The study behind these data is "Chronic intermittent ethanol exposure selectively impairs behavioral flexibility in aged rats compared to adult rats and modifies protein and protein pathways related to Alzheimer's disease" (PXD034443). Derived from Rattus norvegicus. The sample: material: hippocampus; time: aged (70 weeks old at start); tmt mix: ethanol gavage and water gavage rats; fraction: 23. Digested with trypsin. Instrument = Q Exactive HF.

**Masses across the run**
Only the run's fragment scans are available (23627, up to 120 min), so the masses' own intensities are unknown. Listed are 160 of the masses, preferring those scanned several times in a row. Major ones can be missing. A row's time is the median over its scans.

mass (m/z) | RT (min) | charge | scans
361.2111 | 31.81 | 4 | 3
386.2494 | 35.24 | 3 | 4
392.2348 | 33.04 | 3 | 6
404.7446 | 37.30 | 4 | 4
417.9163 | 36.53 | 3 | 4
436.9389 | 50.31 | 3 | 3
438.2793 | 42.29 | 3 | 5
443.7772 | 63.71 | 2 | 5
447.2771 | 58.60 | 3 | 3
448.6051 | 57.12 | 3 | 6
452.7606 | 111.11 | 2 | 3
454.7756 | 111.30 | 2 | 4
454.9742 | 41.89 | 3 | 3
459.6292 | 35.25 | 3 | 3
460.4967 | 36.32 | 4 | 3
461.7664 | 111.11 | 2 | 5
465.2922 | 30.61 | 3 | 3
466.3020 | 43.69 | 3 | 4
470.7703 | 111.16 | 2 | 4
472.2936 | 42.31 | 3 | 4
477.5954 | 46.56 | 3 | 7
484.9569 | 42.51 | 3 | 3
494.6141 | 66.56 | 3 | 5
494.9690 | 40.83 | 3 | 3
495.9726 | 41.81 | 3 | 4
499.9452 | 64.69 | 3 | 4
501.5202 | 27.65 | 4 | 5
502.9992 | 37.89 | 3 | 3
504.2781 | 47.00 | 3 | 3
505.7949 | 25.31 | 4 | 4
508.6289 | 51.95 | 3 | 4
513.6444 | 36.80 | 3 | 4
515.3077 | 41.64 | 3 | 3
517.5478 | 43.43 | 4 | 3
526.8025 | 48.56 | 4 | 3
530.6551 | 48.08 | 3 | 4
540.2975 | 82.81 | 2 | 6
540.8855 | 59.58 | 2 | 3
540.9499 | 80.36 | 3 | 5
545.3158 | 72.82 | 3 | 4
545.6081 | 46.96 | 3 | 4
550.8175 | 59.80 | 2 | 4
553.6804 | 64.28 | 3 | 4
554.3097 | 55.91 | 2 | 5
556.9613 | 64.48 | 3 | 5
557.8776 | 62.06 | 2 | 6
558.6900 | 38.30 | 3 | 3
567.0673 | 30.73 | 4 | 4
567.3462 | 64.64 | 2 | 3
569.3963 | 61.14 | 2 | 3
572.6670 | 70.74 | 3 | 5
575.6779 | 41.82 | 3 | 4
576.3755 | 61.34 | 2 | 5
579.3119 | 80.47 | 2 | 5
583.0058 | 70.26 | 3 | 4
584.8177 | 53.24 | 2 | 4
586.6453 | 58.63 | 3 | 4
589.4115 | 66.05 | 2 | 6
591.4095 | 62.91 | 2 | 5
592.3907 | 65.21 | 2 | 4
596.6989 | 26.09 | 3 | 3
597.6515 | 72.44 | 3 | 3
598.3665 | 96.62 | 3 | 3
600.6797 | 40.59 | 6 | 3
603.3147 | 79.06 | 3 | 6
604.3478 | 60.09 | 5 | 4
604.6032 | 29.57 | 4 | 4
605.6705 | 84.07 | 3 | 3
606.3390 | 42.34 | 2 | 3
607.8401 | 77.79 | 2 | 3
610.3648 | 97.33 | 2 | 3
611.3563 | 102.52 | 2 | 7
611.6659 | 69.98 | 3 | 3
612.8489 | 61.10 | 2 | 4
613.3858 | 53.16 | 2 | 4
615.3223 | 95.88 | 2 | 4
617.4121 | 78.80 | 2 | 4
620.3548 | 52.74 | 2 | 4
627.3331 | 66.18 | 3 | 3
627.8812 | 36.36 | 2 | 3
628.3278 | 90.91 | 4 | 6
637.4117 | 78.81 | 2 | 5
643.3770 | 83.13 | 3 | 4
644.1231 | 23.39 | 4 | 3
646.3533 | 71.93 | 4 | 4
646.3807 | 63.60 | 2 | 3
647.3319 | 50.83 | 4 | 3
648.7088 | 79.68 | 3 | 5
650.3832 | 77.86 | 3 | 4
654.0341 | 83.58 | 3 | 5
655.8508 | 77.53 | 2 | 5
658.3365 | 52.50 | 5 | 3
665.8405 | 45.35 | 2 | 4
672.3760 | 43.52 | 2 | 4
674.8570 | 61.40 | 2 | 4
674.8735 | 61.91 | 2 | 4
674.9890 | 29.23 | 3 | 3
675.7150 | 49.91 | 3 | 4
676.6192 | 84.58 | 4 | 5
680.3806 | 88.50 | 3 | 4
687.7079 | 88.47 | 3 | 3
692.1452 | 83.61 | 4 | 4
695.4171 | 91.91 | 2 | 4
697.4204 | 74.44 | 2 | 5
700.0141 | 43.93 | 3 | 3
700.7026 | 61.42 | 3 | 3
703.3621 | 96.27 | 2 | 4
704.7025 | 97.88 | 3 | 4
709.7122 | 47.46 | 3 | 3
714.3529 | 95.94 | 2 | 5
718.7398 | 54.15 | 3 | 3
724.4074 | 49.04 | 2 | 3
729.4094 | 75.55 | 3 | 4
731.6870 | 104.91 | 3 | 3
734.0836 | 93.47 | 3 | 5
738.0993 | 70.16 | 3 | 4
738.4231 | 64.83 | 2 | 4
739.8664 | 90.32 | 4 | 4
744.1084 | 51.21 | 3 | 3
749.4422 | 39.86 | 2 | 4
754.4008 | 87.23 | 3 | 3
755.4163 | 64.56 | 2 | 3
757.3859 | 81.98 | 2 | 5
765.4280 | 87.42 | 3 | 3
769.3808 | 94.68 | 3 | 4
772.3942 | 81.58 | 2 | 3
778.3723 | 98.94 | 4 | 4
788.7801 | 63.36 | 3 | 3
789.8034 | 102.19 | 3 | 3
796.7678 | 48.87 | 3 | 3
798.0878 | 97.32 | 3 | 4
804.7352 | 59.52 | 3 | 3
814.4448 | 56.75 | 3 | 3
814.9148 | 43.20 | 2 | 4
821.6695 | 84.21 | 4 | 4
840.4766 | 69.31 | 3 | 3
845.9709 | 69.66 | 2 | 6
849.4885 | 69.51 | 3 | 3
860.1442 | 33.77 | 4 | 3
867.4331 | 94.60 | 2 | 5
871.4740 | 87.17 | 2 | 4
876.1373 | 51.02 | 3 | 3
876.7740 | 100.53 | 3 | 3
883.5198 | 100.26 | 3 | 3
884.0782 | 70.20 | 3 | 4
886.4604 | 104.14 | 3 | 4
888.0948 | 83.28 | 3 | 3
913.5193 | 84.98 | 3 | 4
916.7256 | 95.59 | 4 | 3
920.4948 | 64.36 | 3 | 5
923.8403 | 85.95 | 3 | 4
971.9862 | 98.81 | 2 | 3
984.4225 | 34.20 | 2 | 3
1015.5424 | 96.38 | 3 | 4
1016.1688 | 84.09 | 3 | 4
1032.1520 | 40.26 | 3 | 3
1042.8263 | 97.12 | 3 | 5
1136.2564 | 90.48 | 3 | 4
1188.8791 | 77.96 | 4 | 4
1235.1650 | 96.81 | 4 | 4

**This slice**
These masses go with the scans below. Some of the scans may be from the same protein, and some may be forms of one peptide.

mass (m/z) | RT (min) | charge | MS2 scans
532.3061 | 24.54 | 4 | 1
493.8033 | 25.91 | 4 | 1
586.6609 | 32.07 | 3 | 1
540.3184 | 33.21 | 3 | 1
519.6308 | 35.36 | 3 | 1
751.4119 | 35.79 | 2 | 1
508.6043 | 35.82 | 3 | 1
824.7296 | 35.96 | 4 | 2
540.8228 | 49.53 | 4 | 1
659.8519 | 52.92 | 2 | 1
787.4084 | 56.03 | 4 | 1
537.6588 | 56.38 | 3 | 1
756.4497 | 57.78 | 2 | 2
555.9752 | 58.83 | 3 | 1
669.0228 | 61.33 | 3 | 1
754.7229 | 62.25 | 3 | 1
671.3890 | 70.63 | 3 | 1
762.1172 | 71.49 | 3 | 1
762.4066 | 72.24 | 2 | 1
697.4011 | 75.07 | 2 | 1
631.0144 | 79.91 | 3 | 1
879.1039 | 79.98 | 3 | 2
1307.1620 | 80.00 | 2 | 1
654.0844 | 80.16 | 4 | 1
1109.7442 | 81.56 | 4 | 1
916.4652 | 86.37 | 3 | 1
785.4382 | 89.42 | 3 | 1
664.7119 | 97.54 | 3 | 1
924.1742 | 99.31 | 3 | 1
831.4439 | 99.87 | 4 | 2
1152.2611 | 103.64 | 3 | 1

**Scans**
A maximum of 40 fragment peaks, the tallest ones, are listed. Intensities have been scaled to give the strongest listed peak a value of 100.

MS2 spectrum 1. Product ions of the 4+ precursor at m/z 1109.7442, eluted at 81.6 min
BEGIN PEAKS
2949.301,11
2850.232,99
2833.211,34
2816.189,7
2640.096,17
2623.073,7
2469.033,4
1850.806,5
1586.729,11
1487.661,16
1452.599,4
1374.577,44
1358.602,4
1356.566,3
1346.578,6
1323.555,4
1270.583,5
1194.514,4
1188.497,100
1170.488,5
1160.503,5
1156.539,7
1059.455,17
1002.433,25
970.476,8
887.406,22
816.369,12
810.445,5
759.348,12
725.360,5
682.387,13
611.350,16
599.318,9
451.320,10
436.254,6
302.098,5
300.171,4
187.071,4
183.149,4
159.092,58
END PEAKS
Candidates, best first:
1. [TMTpro]-MYC[Carbamidomethyl]GADGEWLVPIGNC[Carbamidomethyl]LC[Carbamidomethyl]NAGHEEQNGEC[Carbamidomethyl]QAC[Carbamidomethyl]K[TMTpro]	99%
Annotation:
W immonium 159.09
internal-AD 187.07
internal-WL 300.17
internal-DGE 302.10
b1 436.25
y1 451.32
b2 599.32
y2 611.35
y3 682.39
b3 759.35
y4 810.45
b4 816.37
b5 887.41
y5 970.48
b6 1002.43
b7 1059.46
y7 1156.54
a8 1160.50
b8-H2O 1170.49
b8 1188.50
y8 1270.58
a9 1346.58
b9-H2O 1356.57
b9 1374.58
b10 1487.66
b11 1586.73
y13 1850.81
y18 2469.03
y20-NH3 2623.07
y20 2640.10
y22-NH3 2833.21
y22 2850.23
y23 2949.30

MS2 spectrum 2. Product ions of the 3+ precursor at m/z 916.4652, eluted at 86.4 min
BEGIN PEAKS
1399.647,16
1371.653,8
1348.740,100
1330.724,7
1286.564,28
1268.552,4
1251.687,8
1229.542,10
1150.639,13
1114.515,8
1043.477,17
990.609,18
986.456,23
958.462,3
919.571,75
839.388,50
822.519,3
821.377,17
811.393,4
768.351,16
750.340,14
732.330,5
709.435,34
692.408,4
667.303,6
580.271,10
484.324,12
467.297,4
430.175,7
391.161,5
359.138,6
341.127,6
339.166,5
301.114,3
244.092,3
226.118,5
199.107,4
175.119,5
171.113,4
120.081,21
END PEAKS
Candidates, best first:
1. [TMTpro]-C[Carbamidomethyl]DSTAFGADGLPTC[Carbamidomethyl]APLPQPVLR	99%
Annotation:
F immonium 120.08
internal-GL 171.11
y1 175.12
internal-PT 199.11
internal-PQ 226.12
internal-GAD 244.09
internal-GADG 301.11
internal-PTC[Carbamidomethyl]-H2O 341.13
internal-PTC[Carbamidomethyl] 359.14
internal-FGAD 391.16
internal-PTC[Carbamidomethyl]A 430.18
y4-NH3 467.30
y4 484.32
b2 580.27
b3 667.30
y6-NH3 692.41
y6 709.44
b4-H2O 750.34
b4 768.35
a5 811.39
b5-H2O 821.38
y7 822.52
b5 839.39
y8 919.57
a6 958.46
b6 986.46
y9 990.61
b7 1043.48
b8 1114.52
y10 1150.64
b9 1229.54
y11 1251.69
b10-H2O 1268.55
b10 1286.56
y12-H2O 1330.72
y12 1348.74
a11 1371.65
b11 1399.65

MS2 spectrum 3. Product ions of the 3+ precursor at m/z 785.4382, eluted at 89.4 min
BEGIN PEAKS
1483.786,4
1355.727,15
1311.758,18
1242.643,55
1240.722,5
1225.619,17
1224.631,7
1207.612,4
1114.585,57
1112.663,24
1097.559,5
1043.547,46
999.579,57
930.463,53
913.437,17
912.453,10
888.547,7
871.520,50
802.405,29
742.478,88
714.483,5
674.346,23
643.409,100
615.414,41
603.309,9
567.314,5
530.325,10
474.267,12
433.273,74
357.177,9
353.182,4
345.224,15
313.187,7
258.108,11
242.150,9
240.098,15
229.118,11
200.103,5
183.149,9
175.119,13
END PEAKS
Candidates, best first:
1. [TMTpro]-QPIVEQIQAIQQAEEGLR	99%
Annotation:
y1 175.12
internal-QA 200.10
internal-VE 229.12
internal-EQ-H2O 240.10
internal-QI 242.15
internal-EQ 258.11
internal-IQA 313.19
y3 345.22
internal-VEQ 357.18
b1 433.27
y4 474.27
b2 530.33
internal-PIVEQ 567.31
y5 603.31
a3 615.41
b3 643.41
y6 674.35
a4 714.48
b4 742.48
y7 802.41
b5 871.52
y8-H2O 912.45
y8-NH3 913.44
y8 930.46
b6 999.58
y9 1043.55
y10-NH3 1097.56
b7 1112.66
y10 1114.59
y11-H2O 1224.63
y11-NH3 1225.62
b8 1240.72
y11 1242.64
b9 1311.76
y12 1355.73
y13 1483.79

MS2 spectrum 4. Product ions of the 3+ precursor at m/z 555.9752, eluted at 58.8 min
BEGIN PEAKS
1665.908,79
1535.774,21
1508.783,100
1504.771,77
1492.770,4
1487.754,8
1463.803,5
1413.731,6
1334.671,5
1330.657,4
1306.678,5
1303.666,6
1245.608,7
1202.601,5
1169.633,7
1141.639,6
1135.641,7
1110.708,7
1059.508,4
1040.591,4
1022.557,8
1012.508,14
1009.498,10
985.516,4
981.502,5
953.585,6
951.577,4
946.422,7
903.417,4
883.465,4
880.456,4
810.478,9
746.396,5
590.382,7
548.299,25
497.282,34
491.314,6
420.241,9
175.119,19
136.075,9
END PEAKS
Candidates, best first:
1. [TMTpro]-VSVISVEEPPQR with a sodium ion in place of a proton (+21.982 Da) (unlocalised)	40%
Annotation:
y1 175.12
b2 491.31
y4 497.28
b3 590.38
y8-NH3 946.42
b7 1040.59
y9-NH3 1059.51
a8 1141.64
b8 1169.63
y11-NH3 1245.61
p 1665.91

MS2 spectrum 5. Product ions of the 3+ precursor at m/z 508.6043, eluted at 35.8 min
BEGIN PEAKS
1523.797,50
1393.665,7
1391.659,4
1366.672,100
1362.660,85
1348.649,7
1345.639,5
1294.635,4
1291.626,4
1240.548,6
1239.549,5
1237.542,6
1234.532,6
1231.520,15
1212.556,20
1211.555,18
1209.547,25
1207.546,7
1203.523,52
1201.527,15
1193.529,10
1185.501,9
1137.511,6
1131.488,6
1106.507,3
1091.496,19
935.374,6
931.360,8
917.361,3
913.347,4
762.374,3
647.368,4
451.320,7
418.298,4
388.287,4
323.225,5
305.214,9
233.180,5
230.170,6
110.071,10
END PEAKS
Candidates, best first: unknown

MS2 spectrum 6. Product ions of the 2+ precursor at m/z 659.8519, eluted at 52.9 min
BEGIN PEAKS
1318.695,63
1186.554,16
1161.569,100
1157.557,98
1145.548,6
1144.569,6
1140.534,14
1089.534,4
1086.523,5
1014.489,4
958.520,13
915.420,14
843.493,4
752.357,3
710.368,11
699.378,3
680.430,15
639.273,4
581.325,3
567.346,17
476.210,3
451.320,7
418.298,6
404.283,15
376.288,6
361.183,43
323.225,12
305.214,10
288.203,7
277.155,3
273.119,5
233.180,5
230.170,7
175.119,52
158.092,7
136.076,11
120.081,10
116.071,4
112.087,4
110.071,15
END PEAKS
Candidates, best first:
1. [TMTpro]-VYIYDADR	99%
Annotation:
R-NH3 immonium 112.09
Y immonium 136.08
y1-NH3 158.09
y1 175.12
y2-NH3 273.12
cleaved tag 305.21
y3 361.18
a1 376.29
b1 404.28
y4 476.21
b2 567.35
y5 639.27
b3 680.43
y6 752.36
b4 843.49
y7 915.42
b5 958.52
p 1318.70

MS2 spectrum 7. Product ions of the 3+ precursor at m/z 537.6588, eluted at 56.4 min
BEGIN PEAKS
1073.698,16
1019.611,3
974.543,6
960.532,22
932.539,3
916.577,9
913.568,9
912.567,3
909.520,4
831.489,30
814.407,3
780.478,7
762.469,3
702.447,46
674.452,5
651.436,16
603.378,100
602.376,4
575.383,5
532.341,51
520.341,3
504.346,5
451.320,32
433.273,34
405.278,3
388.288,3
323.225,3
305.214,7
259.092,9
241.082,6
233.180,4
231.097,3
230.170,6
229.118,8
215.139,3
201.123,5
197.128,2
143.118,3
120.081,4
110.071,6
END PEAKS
Candidates, best first:
1. [TMTpro]-QVAVEELSK[TMTpro]	99%
Annotation:
internal-LS 201.12
internal-VE 229.12
internal-EE-CO 231.10
internal-EE-H2O 241.08
internal-EE 259.09
cleaved tag 305.21
a1 405.28
b1 433.27
y1 451.32
a2 504.35
y2-H2O 520.34
b2 532.34
a3 575.38
b3 603.38
y3 651.44
a4 674.45
b4 702.45
y4-H2O 762.47
y4 780.48
b5 831.49
y5 909.52
a6 932.54
b6 960.53

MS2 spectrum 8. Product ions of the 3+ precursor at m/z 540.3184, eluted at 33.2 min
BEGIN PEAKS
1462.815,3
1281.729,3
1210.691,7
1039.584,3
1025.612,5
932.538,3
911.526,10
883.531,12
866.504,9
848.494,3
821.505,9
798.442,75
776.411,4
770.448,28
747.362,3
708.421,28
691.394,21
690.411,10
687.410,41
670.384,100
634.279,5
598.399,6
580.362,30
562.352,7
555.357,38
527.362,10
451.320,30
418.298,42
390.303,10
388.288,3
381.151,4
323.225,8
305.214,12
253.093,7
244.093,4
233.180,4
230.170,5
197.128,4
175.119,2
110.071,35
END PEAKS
Candidates, best first:
1. [TMTpro]-IHDQIQEK[TMTpro]	99%
Annotation:
H immonium 110.07
internal-DQ 244.09
internal-HD 253.09
cleaved tag 305.21
internal-HDQ 381.15
a1 390.30
b1 418.30
y1 451.32
a2 527.36
b2 555.36
y2-H2O 562.35
y2 580.36
b3 670.38
y3-H2O 690.41
y3-NH3 691.39
y3 708.42
a4 770.45
b4 798.44
y4 821.51
a5 883.53
b5 911.53
y5-NH3 932.54
b6 1039.58

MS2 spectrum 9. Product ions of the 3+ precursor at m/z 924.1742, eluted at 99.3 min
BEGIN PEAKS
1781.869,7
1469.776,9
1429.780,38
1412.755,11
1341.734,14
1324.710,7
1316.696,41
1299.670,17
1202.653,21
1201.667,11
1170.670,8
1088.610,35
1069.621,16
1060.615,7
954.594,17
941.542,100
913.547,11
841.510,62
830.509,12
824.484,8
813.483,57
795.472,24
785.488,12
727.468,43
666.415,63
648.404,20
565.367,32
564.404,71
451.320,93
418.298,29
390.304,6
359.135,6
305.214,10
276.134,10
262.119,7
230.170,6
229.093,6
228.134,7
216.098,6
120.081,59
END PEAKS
Candidates, best first:
1. [TMTpro]-LFTFQFNNLGNTDINYIK[TMTpro]	99%
Annotation:
F immonium 120.08
internal-NT 216.10
internal-NL 228.13
internal-NN 229.09
internal-FN 262.12
internal-FQ 276.13
cleaved tag 305.21
a1 390.30
b1 418.30
y1 451.32
y2 564.40
b2 565.37
b3-H2O 648.40
b3 666.42
y3 727.47
a4 785.49
b4-H2O 795.47
b4 813.48
y4-NH3 824.48
y4 841.51
a5 913.55
b5 941.54
y5 954.59
a6 1060.62
y6 1069.62
b6 1088.61
y7 1170.67
b7 1202.65
b8-NH3 1299.67
b8 1316.70
y9-NH3 1324.71
y9 1341.73
b9-NH3 1412.76
b9 1429.78
b10-NH3 1469.78

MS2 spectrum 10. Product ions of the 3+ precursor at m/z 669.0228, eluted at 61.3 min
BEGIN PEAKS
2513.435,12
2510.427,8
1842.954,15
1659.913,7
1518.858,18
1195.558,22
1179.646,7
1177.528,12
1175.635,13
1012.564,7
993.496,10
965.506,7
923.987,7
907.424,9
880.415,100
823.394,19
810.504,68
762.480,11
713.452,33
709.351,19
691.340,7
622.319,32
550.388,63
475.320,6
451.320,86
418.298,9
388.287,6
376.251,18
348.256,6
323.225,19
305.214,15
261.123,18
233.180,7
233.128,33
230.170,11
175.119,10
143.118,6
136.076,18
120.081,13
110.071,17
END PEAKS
Candidates, best first:
1. [TMTpro]-AMDSNGLSDPYVK[TMTpro]	99%
Annotation:
Y immonium 136.08
internal-PY-CO 233.13
internal-PY 261.12
cleaved tag 305.21
a1 348.26
b1 376.25
y1 451.32
y2 550.39
b3 622.32
b4-H2O 691.34
b4 709.35
y3 713.45
y4 810.50
b5 823.39
b6 880.42
a7 965.51
b7 993.50
y6 1012.56
b9 1195.56

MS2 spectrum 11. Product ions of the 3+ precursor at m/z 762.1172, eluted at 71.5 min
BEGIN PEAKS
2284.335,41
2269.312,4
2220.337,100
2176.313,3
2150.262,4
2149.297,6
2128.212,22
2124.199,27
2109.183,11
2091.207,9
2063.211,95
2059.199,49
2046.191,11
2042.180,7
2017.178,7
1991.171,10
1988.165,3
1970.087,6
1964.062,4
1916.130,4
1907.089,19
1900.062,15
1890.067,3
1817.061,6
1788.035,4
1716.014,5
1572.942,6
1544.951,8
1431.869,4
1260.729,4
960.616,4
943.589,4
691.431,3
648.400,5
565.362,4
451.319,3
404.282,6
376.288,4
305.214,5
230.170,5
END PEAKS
Candidates, best first:
1. [TMTpro]-VSVTIRPGMTLLM[Oxidation]NK[TMTpro]	85%
2. [TMTpro]-VSVTIRPGM[Oxidation]TLLMNK[TMTpro]	5%
Positional isomers that this scan does not fully resolve.
Annotation, assuming the first:
cleaved tag 305.21
a1 376.29
b1 404.28
y1 451.32
y2 565.36
y3-CH4SO 648.40
b4 691.43
b6-NH3 943.59
b6 960.62
y9-CH4SO 1260.73
a12 1544.95
b12 1572.94
y14-CH4SO 1817.06
p 2284.34

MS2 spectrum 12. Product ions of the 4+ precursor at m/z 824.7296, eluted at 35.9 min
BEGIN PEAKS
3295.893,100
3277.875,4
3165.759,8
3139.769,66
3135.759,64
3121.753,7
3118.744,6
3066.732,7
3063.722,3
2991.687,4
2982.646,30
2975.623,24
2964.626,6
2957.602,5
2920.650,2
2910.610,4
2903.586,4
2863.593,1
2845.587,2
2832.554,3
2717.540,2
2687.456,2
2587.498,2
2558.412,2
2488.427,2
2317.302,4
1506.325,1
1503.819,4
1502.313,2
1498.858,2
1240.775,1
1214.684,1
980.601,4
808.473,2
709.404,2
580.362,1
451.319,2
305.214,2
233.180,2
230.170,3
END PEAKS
Candidates, best first: no confident match

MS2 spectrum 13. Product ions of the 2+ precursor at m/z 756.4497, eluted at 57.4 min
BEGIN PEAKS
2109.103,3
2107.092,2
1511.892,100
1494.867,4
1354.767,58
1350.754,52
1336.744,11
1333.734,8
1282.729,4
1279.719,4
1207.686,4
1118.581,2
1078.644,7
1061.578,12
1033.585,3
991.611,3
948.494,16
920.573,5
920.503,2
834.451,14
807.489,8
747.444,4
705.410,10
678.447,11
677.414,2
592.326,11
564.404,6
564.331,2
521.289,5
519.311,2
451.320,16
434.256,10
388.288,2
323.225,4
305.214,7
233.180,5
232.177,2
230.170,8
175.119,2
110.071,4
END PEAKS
Candidates, best first:
1. [TMTpro]-ESALENLK[TMTpro]	99%
Annotation:
cleaved tag 305.21
b1 434.26
y1 451.32
b2 521.29
a3 564.33
y2 564.40
b3 592.33
a4 677.41
y3 678.45
b4 705.41
p-H2O++ 747.44
y4 807.49
b5 834.45
a6 920.50
y5 920.57
b6 948.49
y6 991.61
a7 1033.59
b7 1061.58
y7 1078.64
p 1511.89

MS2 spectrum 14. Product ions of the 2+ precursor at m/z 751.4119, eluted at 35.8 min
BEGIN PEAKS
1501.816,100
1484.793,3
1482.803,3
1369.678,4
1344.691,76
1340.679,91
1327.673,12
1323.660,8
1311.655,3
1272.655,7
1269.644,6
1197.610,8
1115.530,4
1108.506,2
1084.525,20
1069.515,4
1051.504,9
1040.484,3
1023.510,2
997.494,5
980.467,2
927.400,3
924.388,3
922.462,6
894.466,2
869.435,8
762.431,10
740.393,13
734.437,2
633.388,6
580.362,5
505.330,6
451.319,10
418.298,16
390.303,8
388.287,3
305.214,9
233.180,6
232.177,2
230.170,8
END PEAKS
Candidates, best first:
1. [TMTpro]-LSQEC[Carbamidomethyl]EK[TMTpro]	99%
Annotation:
cleaved tag 305.21
a1 390.30
b1 418.30
y1 451.32
b2 505.33
y2 580.36
b3 633.39
a4 734.44
y3 740.39
b4 762.43
y4 869.44
a5 894.47
b5 922.46
y5-NH3 980.47
y5 997.49
a6 1023.51
b6 1051.50
y6 1084.53
p 1501.82

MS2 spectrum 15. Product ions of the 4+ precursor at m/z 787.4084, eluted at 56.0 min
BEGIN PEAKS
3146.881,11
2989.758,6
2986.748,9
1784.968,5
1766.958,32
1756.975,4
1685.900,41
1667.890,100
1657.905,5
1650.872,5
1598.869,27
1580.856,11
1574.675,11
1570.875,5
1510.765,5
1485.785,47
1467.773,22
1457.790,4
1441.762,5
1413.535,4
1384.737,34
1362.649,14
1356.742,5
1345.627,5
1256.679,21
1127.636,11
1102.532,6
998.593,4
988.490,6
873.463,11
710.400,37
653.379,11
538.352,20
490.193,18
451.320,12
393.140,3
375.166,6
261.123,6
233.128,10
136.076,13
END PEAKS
Candidates, best first:
1. [TMTpro]-K[TMTpro]TC[Carbamidomethyl]EEQTLSVPYNDYGDSK[TMTpro]	99%
Annotation:
Y immonium 136.08
internal-PY-CO 233.13
internal-PY 261.12
internal-PYN 375.17
internal-YND 393.14
y1 451.32
internal-PYND 490.19
y2 538.35
y3 653.38
y4 710.40
y5 873.46
y6 988.49
b3 998.59
y7 1102.53
b4 1127.64
b5 1256.68
y9-NH3 1345.63
a6 1356.74
y9 1362.65
b6 1384.74
a7 1457.79
b7-H2O 1467.77
b7 1485.79
a8 1570.88
b8-H2O 1580.86
b8 1598.87
a9 1657.91
b9-H2O 1667.89
b9 1685.90
a10 1756.98
b10-H2O 1766.96
b10 1784.97

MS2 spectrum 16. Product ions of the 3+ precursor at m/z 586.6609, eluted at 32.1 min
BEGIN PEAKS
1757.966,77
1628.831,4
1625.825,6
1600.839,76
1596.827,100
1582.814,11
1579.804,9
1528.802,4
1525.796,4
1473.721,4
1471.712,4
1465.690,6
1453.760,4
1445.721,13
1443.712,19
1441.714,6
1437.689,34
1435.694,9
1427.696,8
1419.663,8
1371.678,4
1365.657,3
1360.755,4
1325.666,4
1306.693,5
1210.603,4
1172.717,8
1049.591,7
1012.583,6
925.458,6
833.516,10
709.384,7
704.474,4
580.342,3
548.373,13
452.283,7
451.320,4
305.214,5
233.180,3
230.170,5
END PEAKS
Candidates, best first:
1. [TMTpro]-FQESEERPK[TMTpro]	90%
Annotation:
cleaved tag 305.21
y1 451.32
b1 452.28
y2 548.37
b2 580.34
y3 704.47
b3 709.38
y4 833.52
b5 925.46
y6 1049.59
b7 1210.60
y8 1306.69
p 1757.97

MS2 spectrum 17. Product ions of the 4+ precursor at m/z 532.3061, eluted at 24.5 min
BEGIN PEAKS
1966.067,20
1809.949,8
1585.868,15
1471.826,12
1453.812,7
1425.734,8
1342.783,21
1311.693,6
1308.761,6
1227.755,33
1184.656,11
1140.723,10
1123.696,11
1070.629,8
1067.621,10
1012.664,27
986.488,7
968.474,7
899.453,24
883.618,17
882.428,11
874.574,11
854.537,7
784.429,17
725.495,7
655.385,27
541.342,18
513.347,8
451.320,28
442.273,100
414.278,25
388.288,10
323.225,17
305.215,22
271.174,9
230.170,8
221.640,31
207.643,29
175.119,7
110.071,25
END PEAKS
Candidates, best first:
1. [TMTpro]-HVNEDSQEK[TMTpro]K[TMTpro]	99%
Annotation:
H immonium 110.07
b1++ 221.64
b2++ 271.17
cleaved tag 305.22
a1 414.28
b1 442.27
y1 451.32
a2 513.35
b2 541.34
b3 655.39
b4 784.43
b5-NH3 882.43
y2 883.62
b5 899.45
b6-H2O 968.47
b6 986.49
y3 1012.66
y4-NH3 1123.70
y4 1140.72
y5 1227.76
y6 1342.78
y7-H2O 1453.81
y7 1471.83
y8 1585.87

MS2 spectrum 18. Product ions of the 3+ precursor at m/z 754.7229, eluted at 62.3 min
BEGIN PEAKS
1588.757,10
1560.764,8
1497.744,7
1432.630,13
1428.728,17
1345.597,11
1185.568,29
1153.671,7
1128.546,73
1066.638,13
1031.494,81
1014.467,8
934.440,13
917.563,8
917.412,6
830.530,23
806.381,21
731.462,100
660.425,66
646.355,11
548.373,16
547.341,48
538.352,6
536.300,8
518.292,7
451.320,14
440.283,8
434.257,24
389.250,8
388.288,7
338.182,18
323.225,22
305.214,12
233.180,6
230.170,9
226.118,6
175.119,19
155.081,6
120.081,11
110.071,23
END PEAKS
Candidates, best first:
1. [TMTpro]-EIIAVSC[Carbamidomethyl]GPPQC[Carbamidomethyl]QETIR	99%
Annotation:
internal-GP 155.08
y1 175.12
internal-PQ 226.12
cleaved tag 305.21
y3 389.25
b1 434.26
y4 518.29
b2 547.34
y5 646.36
b3 660.43
b4 731.46
y6 806.38
b5 830.53
y7-NH3 917.41
b6 917.56
y7 934.44
y8-NH3 1014.47
y8 1031.49
y9 1128.55
y10 1185.57
y11 1345.60
y12 1432.63

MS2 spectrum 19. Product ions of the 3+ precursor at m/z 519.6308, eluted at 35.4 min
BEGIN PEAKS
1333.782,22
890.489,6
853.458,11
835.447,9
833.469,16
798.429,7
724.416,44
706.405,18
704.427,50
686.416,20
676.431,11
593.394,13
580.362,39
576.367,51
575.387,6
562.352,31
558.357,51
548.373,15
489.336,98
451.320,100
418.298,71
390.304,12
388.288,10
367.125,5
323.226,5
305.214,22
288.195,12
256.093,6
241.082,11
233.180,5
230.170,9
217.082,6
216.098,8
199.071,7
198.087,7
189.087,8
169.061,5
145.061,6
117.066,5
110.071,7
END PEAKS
Candidates, best first:
1. [TMTpro]-LASQEGSEK[TMTpro]	99%
Annotation:
internal-GS-CO 117.07
internal-GS 145.06
internal-SE-CO 189.09
internal-SQ-H2O 198.09
internal-SE-H2O 199.07
internal-SQ 216.10
internal-SE 217.08
cleaved tag 305.21
a1 390.30
b1 418.30
y1 451.32
b2 489.34
a3 548.37
b3-H2O 558.36
y2-H2O 562.35
b3 576.37
y2 580.36
a4 676.43
b4-H2O 686.42
b4 704.43
y4-H2O 706.41
y4 724.42
b5 833.47
y5-H2O 835.45
y5 853.46
b6 890.49

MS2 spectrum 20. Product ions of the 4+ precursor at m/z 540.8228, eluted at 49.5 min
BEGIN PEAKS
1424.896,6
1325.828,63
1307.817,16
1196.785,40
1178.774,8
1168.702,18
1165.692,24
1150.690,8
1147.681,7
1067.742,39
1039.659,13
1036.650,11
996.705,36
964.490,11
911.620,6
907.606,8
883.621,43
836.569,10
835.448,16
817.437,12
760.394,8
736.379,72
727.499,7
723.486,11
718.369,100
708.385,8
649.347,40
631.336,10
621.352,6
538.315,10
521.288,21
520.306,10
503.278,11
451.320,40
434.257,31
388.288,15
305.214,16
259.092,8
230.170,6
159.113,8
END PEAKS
Candidates, best first:
1. [TMTpro]-ESQSVEEALK[TMTpro]K[TMTpro]	99%
Annotation:
internal-EE 259.09
cleaved tag 305.21
b1 434.26
y1 451.32
b2-H2O 503.28
b2 521.29
a3 621.35
b3-H2O 631.34
b3 649.35
a4 708.39
b4-H2O 718.37
b4 736.38
b5-H2O 817.44
b5 835.45
y2 883.62
b6 964.49
y3 996.71
y4 1067.74
y5-H2O 1178.77
y5 1196.79
y6-H2O 1307.82
y6 1325.83
y7 1424.90

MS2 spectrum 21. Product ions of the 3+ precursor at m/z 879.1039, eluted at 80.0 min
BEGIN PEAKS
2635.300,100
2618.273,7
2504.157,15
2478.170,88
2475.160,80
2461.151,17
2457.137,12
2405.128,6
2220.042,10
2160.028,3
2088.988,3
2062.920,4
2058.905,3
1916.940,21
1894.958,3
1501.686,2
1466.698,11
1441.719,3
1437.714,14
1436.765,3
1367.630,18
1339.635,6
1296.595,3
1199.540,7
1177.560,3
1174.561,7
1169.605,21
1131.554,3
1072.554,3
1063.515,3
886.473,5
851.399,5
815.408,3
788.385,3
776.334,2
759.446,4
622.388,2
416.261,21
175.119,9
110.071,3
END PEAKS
Candidates, best first:
1. [TMTpro]-GNAGDC[Carbamidomethyl]LANPAVPWGQGIDIQR plus a sodium ion in place of a proton (+21.982 Da), site not determined	90%
Annotation:
y1 175.12
y3 416.26
y8 886.47
y9 1072.55
y10 1169.61
b9 1199.54
b10 1296.60
a11 1339.64
b11 1367.63
y13 1436.77
b12 1466.70
y17 1894.96
y19 2088.99
y20 2160.03
b19 2220.04
p 2635.30

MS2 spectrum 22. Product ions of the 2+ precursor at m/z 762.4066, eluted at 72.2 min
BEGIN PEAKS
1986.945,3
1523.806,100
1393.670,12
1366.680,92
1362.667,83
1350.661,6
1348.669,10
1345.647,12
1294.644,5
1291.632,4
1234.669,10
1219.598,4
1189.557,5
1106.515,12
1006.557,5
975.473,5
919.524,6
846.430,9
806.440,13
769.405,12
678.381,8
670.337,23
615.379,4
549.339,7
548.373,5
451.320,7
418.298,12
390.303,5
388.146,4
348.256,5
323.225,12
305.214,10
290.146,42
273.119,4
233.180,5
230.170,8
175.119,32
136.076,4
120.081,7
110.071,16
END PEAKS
Candidates, best first:
1. [TMTpro]-LMEQLSLDDR	99%
Annotation:
y1 175.12
y2-NH3 273.12
y2 290.15
cleaved tag 305.21
y3-NH3 388.15
a1 390.30
b1 418.30
b2 549.34
b3 678.38
b4 806.44
y7 846.43
b5 919.52
y8 975.47
b6 1006.56
y9 1106.52
b8 1234.67
p 1523.81

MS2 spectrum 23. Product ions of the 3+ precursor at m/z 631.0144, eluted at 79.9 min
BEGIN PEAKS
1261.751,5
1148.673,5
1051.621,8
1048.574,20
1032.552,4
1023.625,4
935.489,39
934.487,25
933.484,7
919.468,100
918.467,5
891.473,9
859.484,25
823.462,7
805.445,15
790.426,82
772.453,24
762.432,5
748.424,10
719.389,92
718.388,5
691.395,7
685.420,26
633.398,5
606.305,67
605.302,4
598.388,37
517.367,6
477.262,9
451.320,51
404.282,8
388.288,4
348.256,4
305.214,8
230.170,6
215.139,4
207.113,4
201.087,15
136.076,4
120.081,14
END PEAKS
Candidates, best first:
1. [TMTpro]-GDELAELSSSFK[TMTpro]	99%
Annotation:
F immonium 120.08
internal-AE 201.09
cleaved tag 305.21
y1 451.32
b2 477.26
y2 598.39
b3 606.31
y3 685.42
a4 691.40
b4 719.39
a5 762.43
y4 772.45
b5 790.43
y5 859.48
a6 891.47
b6 919.47
b7 1032.55

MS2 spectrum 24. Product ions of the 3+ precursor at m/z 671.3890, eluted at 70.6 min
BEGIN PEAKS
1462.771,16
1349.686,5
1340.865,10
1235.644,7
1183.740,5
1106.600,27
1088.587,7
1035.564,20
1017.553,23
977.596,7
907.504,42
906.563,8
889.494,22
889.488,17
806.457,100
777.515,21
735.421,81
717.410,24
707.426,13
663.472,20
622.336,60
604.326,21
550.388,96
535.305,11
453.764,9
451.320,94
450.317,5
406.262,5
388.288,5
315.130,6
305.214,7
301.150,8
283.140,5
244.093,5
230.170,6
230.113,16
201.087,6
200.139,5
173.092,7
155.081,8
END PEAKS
Candidates, best first:
1. [TMTpro]-TESIATQAENLVK[TMTpro]	99%
Annotation:
internal-AT-H2O 155.08
internal-AT 173.09
internal-AE 201.09
internal-TQ 230.11
internal-EN 244.09
internal-ATQ-H2O 283.14
internal-ATQ 301.15
cleaved tag 305.21
internal-AEN 315.13
b1 406.26
y1 451.32
b2 535.31
y2 550.39
b3-H2O 604.33
b3 622.34
y3 663.47
a4 707.43
b4-H2O 717.41
b4 735.42
y4 777.52
b5 806.46
b6-H2O 889.49
y5 906.56
b6 907.50
y6 977.60
b7-H2O 1017.55
b7 1035.56
b8-H2O 1088.59
b8 1106.60
b9 1235.64
b10 1349.69
b11 1462.77

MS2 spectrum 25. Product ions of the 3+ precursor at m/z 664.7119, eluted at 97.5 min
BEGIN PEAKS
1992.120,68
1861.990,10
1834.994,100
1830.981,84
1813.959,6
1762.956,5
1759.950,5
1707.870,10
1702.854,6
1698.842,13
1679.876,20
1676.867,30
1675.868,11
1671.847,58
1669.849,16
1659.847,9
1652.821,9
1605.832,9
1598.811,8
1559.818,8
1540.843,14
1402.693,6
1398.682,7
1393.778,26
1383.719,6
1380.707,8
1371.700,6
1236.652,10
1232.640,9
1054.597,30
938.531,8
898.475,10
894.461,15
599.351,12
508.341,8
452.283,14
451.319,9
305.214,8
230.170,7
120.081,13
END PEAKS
Candidates, best first: no reliable match

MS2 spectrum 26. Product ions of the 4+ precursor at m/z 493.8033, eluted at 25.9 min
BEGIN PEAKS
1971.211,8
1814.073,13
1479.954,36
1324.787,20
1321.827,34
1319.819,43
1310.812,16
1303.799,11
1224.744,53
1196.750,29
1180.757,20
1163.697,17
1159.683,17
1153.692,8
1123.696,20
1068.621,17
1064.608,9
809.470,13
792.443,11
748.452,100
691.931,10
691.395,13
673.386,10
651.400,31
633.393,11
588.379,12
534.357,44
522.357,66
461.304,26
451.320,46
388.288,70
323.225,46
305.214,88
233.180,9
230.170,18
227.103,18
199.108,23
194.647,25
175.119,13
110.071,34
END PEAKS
Candidates, best first:
1. TK[TMTpro]EEK[TMTpro]PEAK[TMTpro]	99%
Annotation:
cleaved tag 305.21
y1 451.32
y2 522.36
b2 534.36
y3-H2O 633.39
y3 651.40
internal-K[TMTpro]EE-H2O 673.39
internal-K[TMTpro]EE 691.40
y4 748.45
b4 792.44
internal-K[TMTpro]EEK[TMTpro] 1123.70
y5 1180.76
a5 1196.75
b5 1224.74

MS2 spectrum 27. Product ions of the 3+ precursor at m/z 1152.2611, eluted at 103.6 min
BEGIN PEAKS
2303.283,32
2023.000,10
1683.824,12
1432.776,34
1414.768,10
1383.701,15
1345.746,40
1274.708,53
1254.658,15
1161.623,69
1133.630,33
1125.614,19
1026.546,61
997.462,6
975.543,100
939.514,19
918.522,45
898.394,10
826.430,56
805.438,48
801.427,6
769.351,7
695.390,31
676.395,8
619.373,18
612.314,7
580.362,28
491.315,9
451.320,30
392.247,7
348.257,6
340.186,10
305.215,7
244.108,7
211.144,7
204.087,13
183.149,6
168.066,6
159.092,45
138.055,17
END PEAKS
Candidates, best first:
1. [TMTpro]-SVQGELGWIASPLEGGWEEVSIMDEK[TMTpro]	99%
Annotation:
W immonium 159.09
internal-PL-CO 183.15
internal-PL 211.14
internal-GW 244.11
cleaved tag 305.22
internal-PLE 340.19
b1 392.25
y1 451.32
b2 491.32
y2 580.36
b3 619.37
b4 676.40
y3 695.39
b5 805.44
y4 826.43
b6 918.52
y5 939.51
b7 975.54
y6 1026.55
y7 1125.61
a8 1133.63
b8 1161.62
y8 1254.66
b9 1274.71
b10 1345.75
y9 1383.70
b11-H2O 1414.77
b11 1432.78
y12 1683.82
y15 2023.00

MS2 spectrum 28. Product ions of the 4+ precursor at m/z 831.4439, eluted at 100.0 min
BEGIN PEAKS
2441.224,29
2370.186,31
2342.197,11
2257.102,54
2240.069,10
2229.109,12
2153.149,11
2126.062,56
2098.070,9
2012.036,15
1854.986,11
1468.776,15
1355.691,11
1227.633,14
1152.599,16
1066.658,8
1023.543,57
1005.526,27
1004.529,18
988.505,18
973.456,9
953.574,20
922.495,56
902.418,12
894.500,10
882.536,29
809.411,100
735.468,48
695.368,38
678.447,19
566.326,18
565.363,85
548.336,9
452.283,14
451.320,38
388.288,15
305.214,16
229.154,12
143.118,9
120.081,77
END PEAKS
Candidates, best first:
1. [TMTpro]-FNENITFGQLGTFTHNMLAFGLNK[TMTpro]	99%
Annotation:
F immonium 120.08
cleaved tag 305.21
y1 451.32
b1 452.28
y2-NH3 548.34
y2 565.36
b2 566.33
y3 678.45
b3 695.37
y4 735.47
b4 809.41
y5 882.54
a5 894.50
b5 922.50
y6 953.57
b6-H2O 1005.53
b6 1023.54
y7 1066.66
b7-H2O 1152.60
b8 1227.63
b9 1355.69
b10 1468.78
y14 1854.99
b15 2012.04
a16 2098.07
b16 2126.06
y17 2153.15
a17 2229.11
b17-NH3 2240.07
b17 2257.10
a18 2342.20
b18 2370.19
b19 2441.22

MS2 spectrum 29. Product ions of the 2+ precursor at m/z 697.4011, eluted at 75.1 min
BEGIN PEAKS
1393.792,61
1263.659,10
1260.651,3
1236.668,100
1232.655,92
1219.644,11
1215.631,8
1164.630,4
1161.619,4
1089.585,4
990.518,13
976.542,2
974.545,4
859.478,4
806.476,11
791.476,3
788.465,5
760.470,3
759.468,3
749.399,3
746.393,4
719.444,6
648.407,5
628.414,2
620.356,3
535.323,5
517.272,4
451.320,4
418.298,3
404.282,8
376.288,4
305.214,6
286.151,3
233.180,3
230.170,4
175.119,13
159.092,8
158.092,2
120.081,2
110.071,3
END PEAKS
Candidates, best first:
1. [TMTpro]-VMLASWVQR	99%
Annotation:
y1-NH3 158.09
W immonium 159.09
y1 175.12
y2-NH3 286.15
cleaved tag 305.21
a1 376.29
b1 404.28
b2 535.32
b3 648.41
b4 719.44
y6 746.39
b5-H2O 788.47
b5 806.48
y7 859.48
b6-H2O 974.55
y8 990.52
p 1393.79

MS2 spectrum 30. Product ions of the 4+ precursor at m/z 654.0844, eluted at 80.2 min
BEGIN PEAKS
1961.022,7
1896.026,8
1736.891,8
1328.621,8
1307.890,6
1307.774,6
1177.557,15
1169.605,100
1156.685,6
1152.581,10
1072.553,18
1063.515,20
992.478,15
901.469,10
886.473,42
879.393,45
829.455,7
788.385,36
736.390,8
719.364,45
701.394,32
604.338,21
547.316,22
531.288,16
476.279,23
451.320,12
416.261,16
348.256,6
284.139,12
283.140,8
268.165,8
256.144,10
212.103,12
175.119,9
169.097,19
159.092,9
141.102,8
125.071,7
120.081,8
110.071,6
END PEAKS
Relative to scan 21, this peptide measures about 21.98 Da lighter. Shared peaks include scan 21's y1, y3, y8, y9 and y10. Shifted by that mass: that scan's b9 to 1177.56.
Candidates, best first:
1. [TMTpro]-GNAGDC[Carbamidomethyl]LANPAVPWGQGIDIQR	99%
Annotation:
internal-PA-CO 141.10
W immonium 159.09
internal-PA 169.10
y1 175.12
internal-NP 212.10
internal-PW-CO 256.14
internal-PAV 268.17
internal-ANP 283.14
internal-PW 284.14
y3 416.26
b2 476.28
y4 531.29
b3 547.32
b4 604.34
y6 701.39
b5 719.36
y7 829.46
b6 879.39
y8 886.47
b7 992.48
b8 1063.52
y9 1072.55
y10-NH3 1152.58
y10 1169.61
b9 1177.56
b11-NH3 1328.62

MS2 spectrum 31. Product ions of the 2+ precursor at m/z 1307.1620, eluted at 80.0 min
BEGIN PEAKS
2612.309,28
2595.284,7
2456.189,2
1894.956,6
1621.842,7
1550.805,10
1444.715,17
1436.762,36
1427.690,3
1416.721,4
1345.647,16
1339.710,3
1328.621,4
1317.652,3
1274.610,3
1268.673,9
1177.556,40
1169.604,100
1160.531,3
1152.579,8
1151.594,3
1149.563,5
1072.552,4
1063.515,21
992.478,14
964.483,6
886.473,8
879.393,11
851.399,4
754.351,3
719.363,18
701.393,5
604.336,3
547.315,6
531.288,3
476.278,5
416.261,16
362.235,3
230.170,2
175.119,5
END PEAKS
Same neutral mass as scan 30, in a different charge state and at about the same time. Recurring here: scan 30's b9, y1, y3, y4, y6, y8, y9 and y10.
Candidates, best first:
1. [TMTpro]-GNAGDC[Carbamidomethyl]LANPAVPWGQGIDIQR	99%
Annotation:
y1 175.12
b1 362.24
y3 416.26
b2 476.28
y4 531.29
b3 547.32
b4 604.34
y6 701.39
b5 719.36
a6 851.40
b6 879.39
y8 886.47
a7 964.48
b7 992.48
b8 1063.52
y9 1072.55
a9 1149.56
y10-H2O 1151.59
y10-NH3 1152.58
b9-NH3 1160.53
y10 1169.60
b9 1177.56
y11 1268.67
b10 1274.61
a11 1317.65
b11-NH3 1328.62
y12 1339.71
b11 1345.65
a12 1416.72
b12-NH3 1427.69
y13 1436.76
b12 1444.72
y14 1550.81
y15 1621.84
y17 1894.96

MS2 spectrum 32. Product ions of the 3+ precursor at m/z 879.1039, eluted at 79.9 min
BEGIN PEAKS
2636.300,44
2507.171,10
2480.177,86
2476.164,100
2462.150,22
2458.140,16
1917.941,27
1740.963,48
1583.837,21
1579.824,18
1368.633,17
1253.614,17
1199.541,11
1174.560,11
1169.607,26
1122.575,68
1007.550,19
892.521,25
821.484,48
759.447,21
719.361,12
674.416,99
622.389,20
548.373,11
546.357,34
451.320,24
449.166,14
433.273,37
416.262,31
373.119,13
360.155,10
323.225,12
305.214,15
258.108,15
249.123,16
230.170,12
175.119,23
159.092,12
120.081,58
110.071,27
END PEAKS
Candidates, best first:
1. [TMTpro]-GNAGDC[Carbamidomethyl]LANPAVPWGQGIDIQR, carrying a sodium ion in place of a proton (+21.982 Da) at an undetermined site	40%
Annotation:
W immonium 159.09
y1 175.12
cleaved tag 305.21
y3 416.26
y10 1169.61
b9 1199.54

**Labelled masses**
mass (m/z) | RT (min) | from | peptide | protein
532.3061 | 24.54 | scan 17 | [TMTpro]-HVNEDSQEK[TMTpro]K[TMTpro] | Polr2a
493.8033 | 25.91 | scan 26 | TK[TMTpro]EEK[TMTpro]PEAK[TMTpro] | Hdac1
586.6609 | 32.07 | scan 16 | [TMTpro]-FQESEERPK[TMTpro] | Hspa4
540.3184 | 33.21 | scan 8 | [TMTpro]-IHDQIQEK[TMTpro] | Syne1
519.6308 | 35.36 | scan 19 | [TMTpro]-LASQEGSEK[TMTpro] | Syne1
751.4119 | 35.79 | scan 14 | [TMTpro]-LSQEC[Carbamidomethyl]EK[TMTpro] | Hspa4
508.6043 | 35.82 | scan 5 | not assigned | -
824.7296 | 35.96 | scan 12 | not assigned | -
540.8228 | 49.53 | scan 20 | [TMTpro]-ESQSVEEALK[TMTpro]K[TMTpro] | Gmps
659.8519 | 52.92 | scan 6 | [TMTpro]-VYIYDADR | Gria1
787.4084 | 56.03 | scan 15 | [TMTpro]-K[TMTpro]TC[Carbamidomethyl]EEQTLSVPYNDYGDSK[TMTpro] | Astn1
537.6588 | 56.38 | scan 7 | [TMTpro]-QVAVEELSK[TMTpro] | Nqo2
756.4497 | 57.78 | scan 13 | [TMTpro]-ESALENLK[TMTpro] | Syne1
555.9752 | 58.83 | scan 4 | [TMTpro]-VSVISVEEPPQR, carrying a sodium ion in place of a proton (+21.982 Da) at an undetermined site (only a guess) | Etfb, if the peptide is right
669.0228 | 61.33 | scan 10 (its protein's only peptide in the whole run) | [TMTpro]-AMDSNGLSDPYVK[TMTpro] | Mctp1 (rests on one peptide)
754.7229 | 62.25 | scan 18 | [TMTpro]-EIIAVSC[Carbamidomethyl]GPPQC[Carbamidomethyl]QETIR | Etfb
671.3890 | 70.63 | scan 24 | [TMTpro]-TESIATQAENLVK[TMTpro] | Syne1
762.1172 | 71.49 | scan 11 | [TMTpro]-VSVTIRPGMTLLM[Oxidation]NK[TMTpro] (site uncertain) | Ddt
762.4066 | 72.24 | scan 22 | [TMTpro]-LMEQLSLDDR | Syne1
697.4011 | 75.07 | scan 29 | [TMTpro]-VMLASWVQR | Nqo2
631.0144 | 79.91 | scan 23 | [TMTpro]-GDELAELSSSFK[TMTpro] | Syne1
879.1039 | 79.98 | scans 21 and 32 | [TMTpro]-GNAGDC[Carbamidomethyl]LANPAVPWGQGIDIQR with a sodium ion in place of a proton (+21.982 Da) (unlocalised) | Gria1
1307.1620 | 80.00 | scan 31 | [TMTpro]-GNAGDC[Carbamidomethyl]LANPAVPWGQGIDIQR | Gria1
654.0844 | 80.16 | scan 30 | [TMTpro]-GNAGDC[Carbamidomethyl]LANPAVPWGQGIDIQR | Gria1
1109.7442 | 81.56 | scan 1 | [TMTpro]-MYC[Carbamidomethyl]GADGEWLVPIGNC[Carbamidomethyl]LC[Carbamidomethyl]NAGHEEQNGEC[Carbamidomethyl]QAC[Carbamidomethyl]K[TMTpro] | Epha4
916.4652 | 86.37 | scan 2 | [TMTpro]-C[Carbamidomethyl]DSTAFGADGLPTC[Carbamidomethyl]APLPQPVLR | Astn1
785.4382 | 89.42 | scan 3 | [TMTpro]-QPIVEQIQAIQQAEEGLR | Syne1
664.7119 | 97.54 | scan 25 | not assigned | -
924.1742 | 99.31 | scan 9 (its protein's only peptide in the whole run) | [TMTpro]-LFTFQFNNLGNTDINYIK[TMTpro] | Usp15 (rests on one peptide)
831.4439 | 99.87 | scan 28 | [TMTpro]-FNENITFGQLGTFTHNMLAFGLNK[TMTpro] | SBF1/SBF2 domain-containing protein (A6IZL7)
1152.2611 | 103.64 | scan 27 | [TMTpro]-SVQGELGWIASPLEGGWEEVSIMDEK[TMTpro] | Epha4

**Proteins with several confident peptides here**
- Scans 1 and 27: 2 peptides of receptor protein-tyrosine kinase (Epha4, D3ZZK3). These scans cover residues 38-63 and 245-277 of its 986 residues.
- Scans 2 and 15: 2 peptides of RCG46046 (Astn1, A6ID38). These scans cover residues 1013-1035 and 1282-1300 of its 1302 residues.
- Scans 3, 8, 13, 19, 22, 23 and 24: 7 peptides of Spectrin repeat containing nuclear envelope protein 1 (Syne1, A0ABK0LEP2). These scans cover residues 1038-1046, 1194-1205, 1377-1389, 3153-3160, 4290-4299, 5397-5404 and 6520-6537 of its 8820 residues.
- Scans 6, 21, 30 and 31: 2 peptides of Glutamate receptor 1 (Gria1, P19490). These scans cover residues 146-153 and 318-339 of its 907 residues. Scan 32 may belong here too.
- Scans 7 and 29: 2 peptides of Ribosyldihydronicotinamide dehydrogenase [quinone] (Nqo2, Q6AY80). These scans cover residues 24-32 and 203-211 of its 231 residues.
- Scans 14 and 16: 2 peptides of Heat shock 70 kDa protein 4 (Hspa4, O88600). These scans cover residues 266-272 and 689-697 of its 840 residues.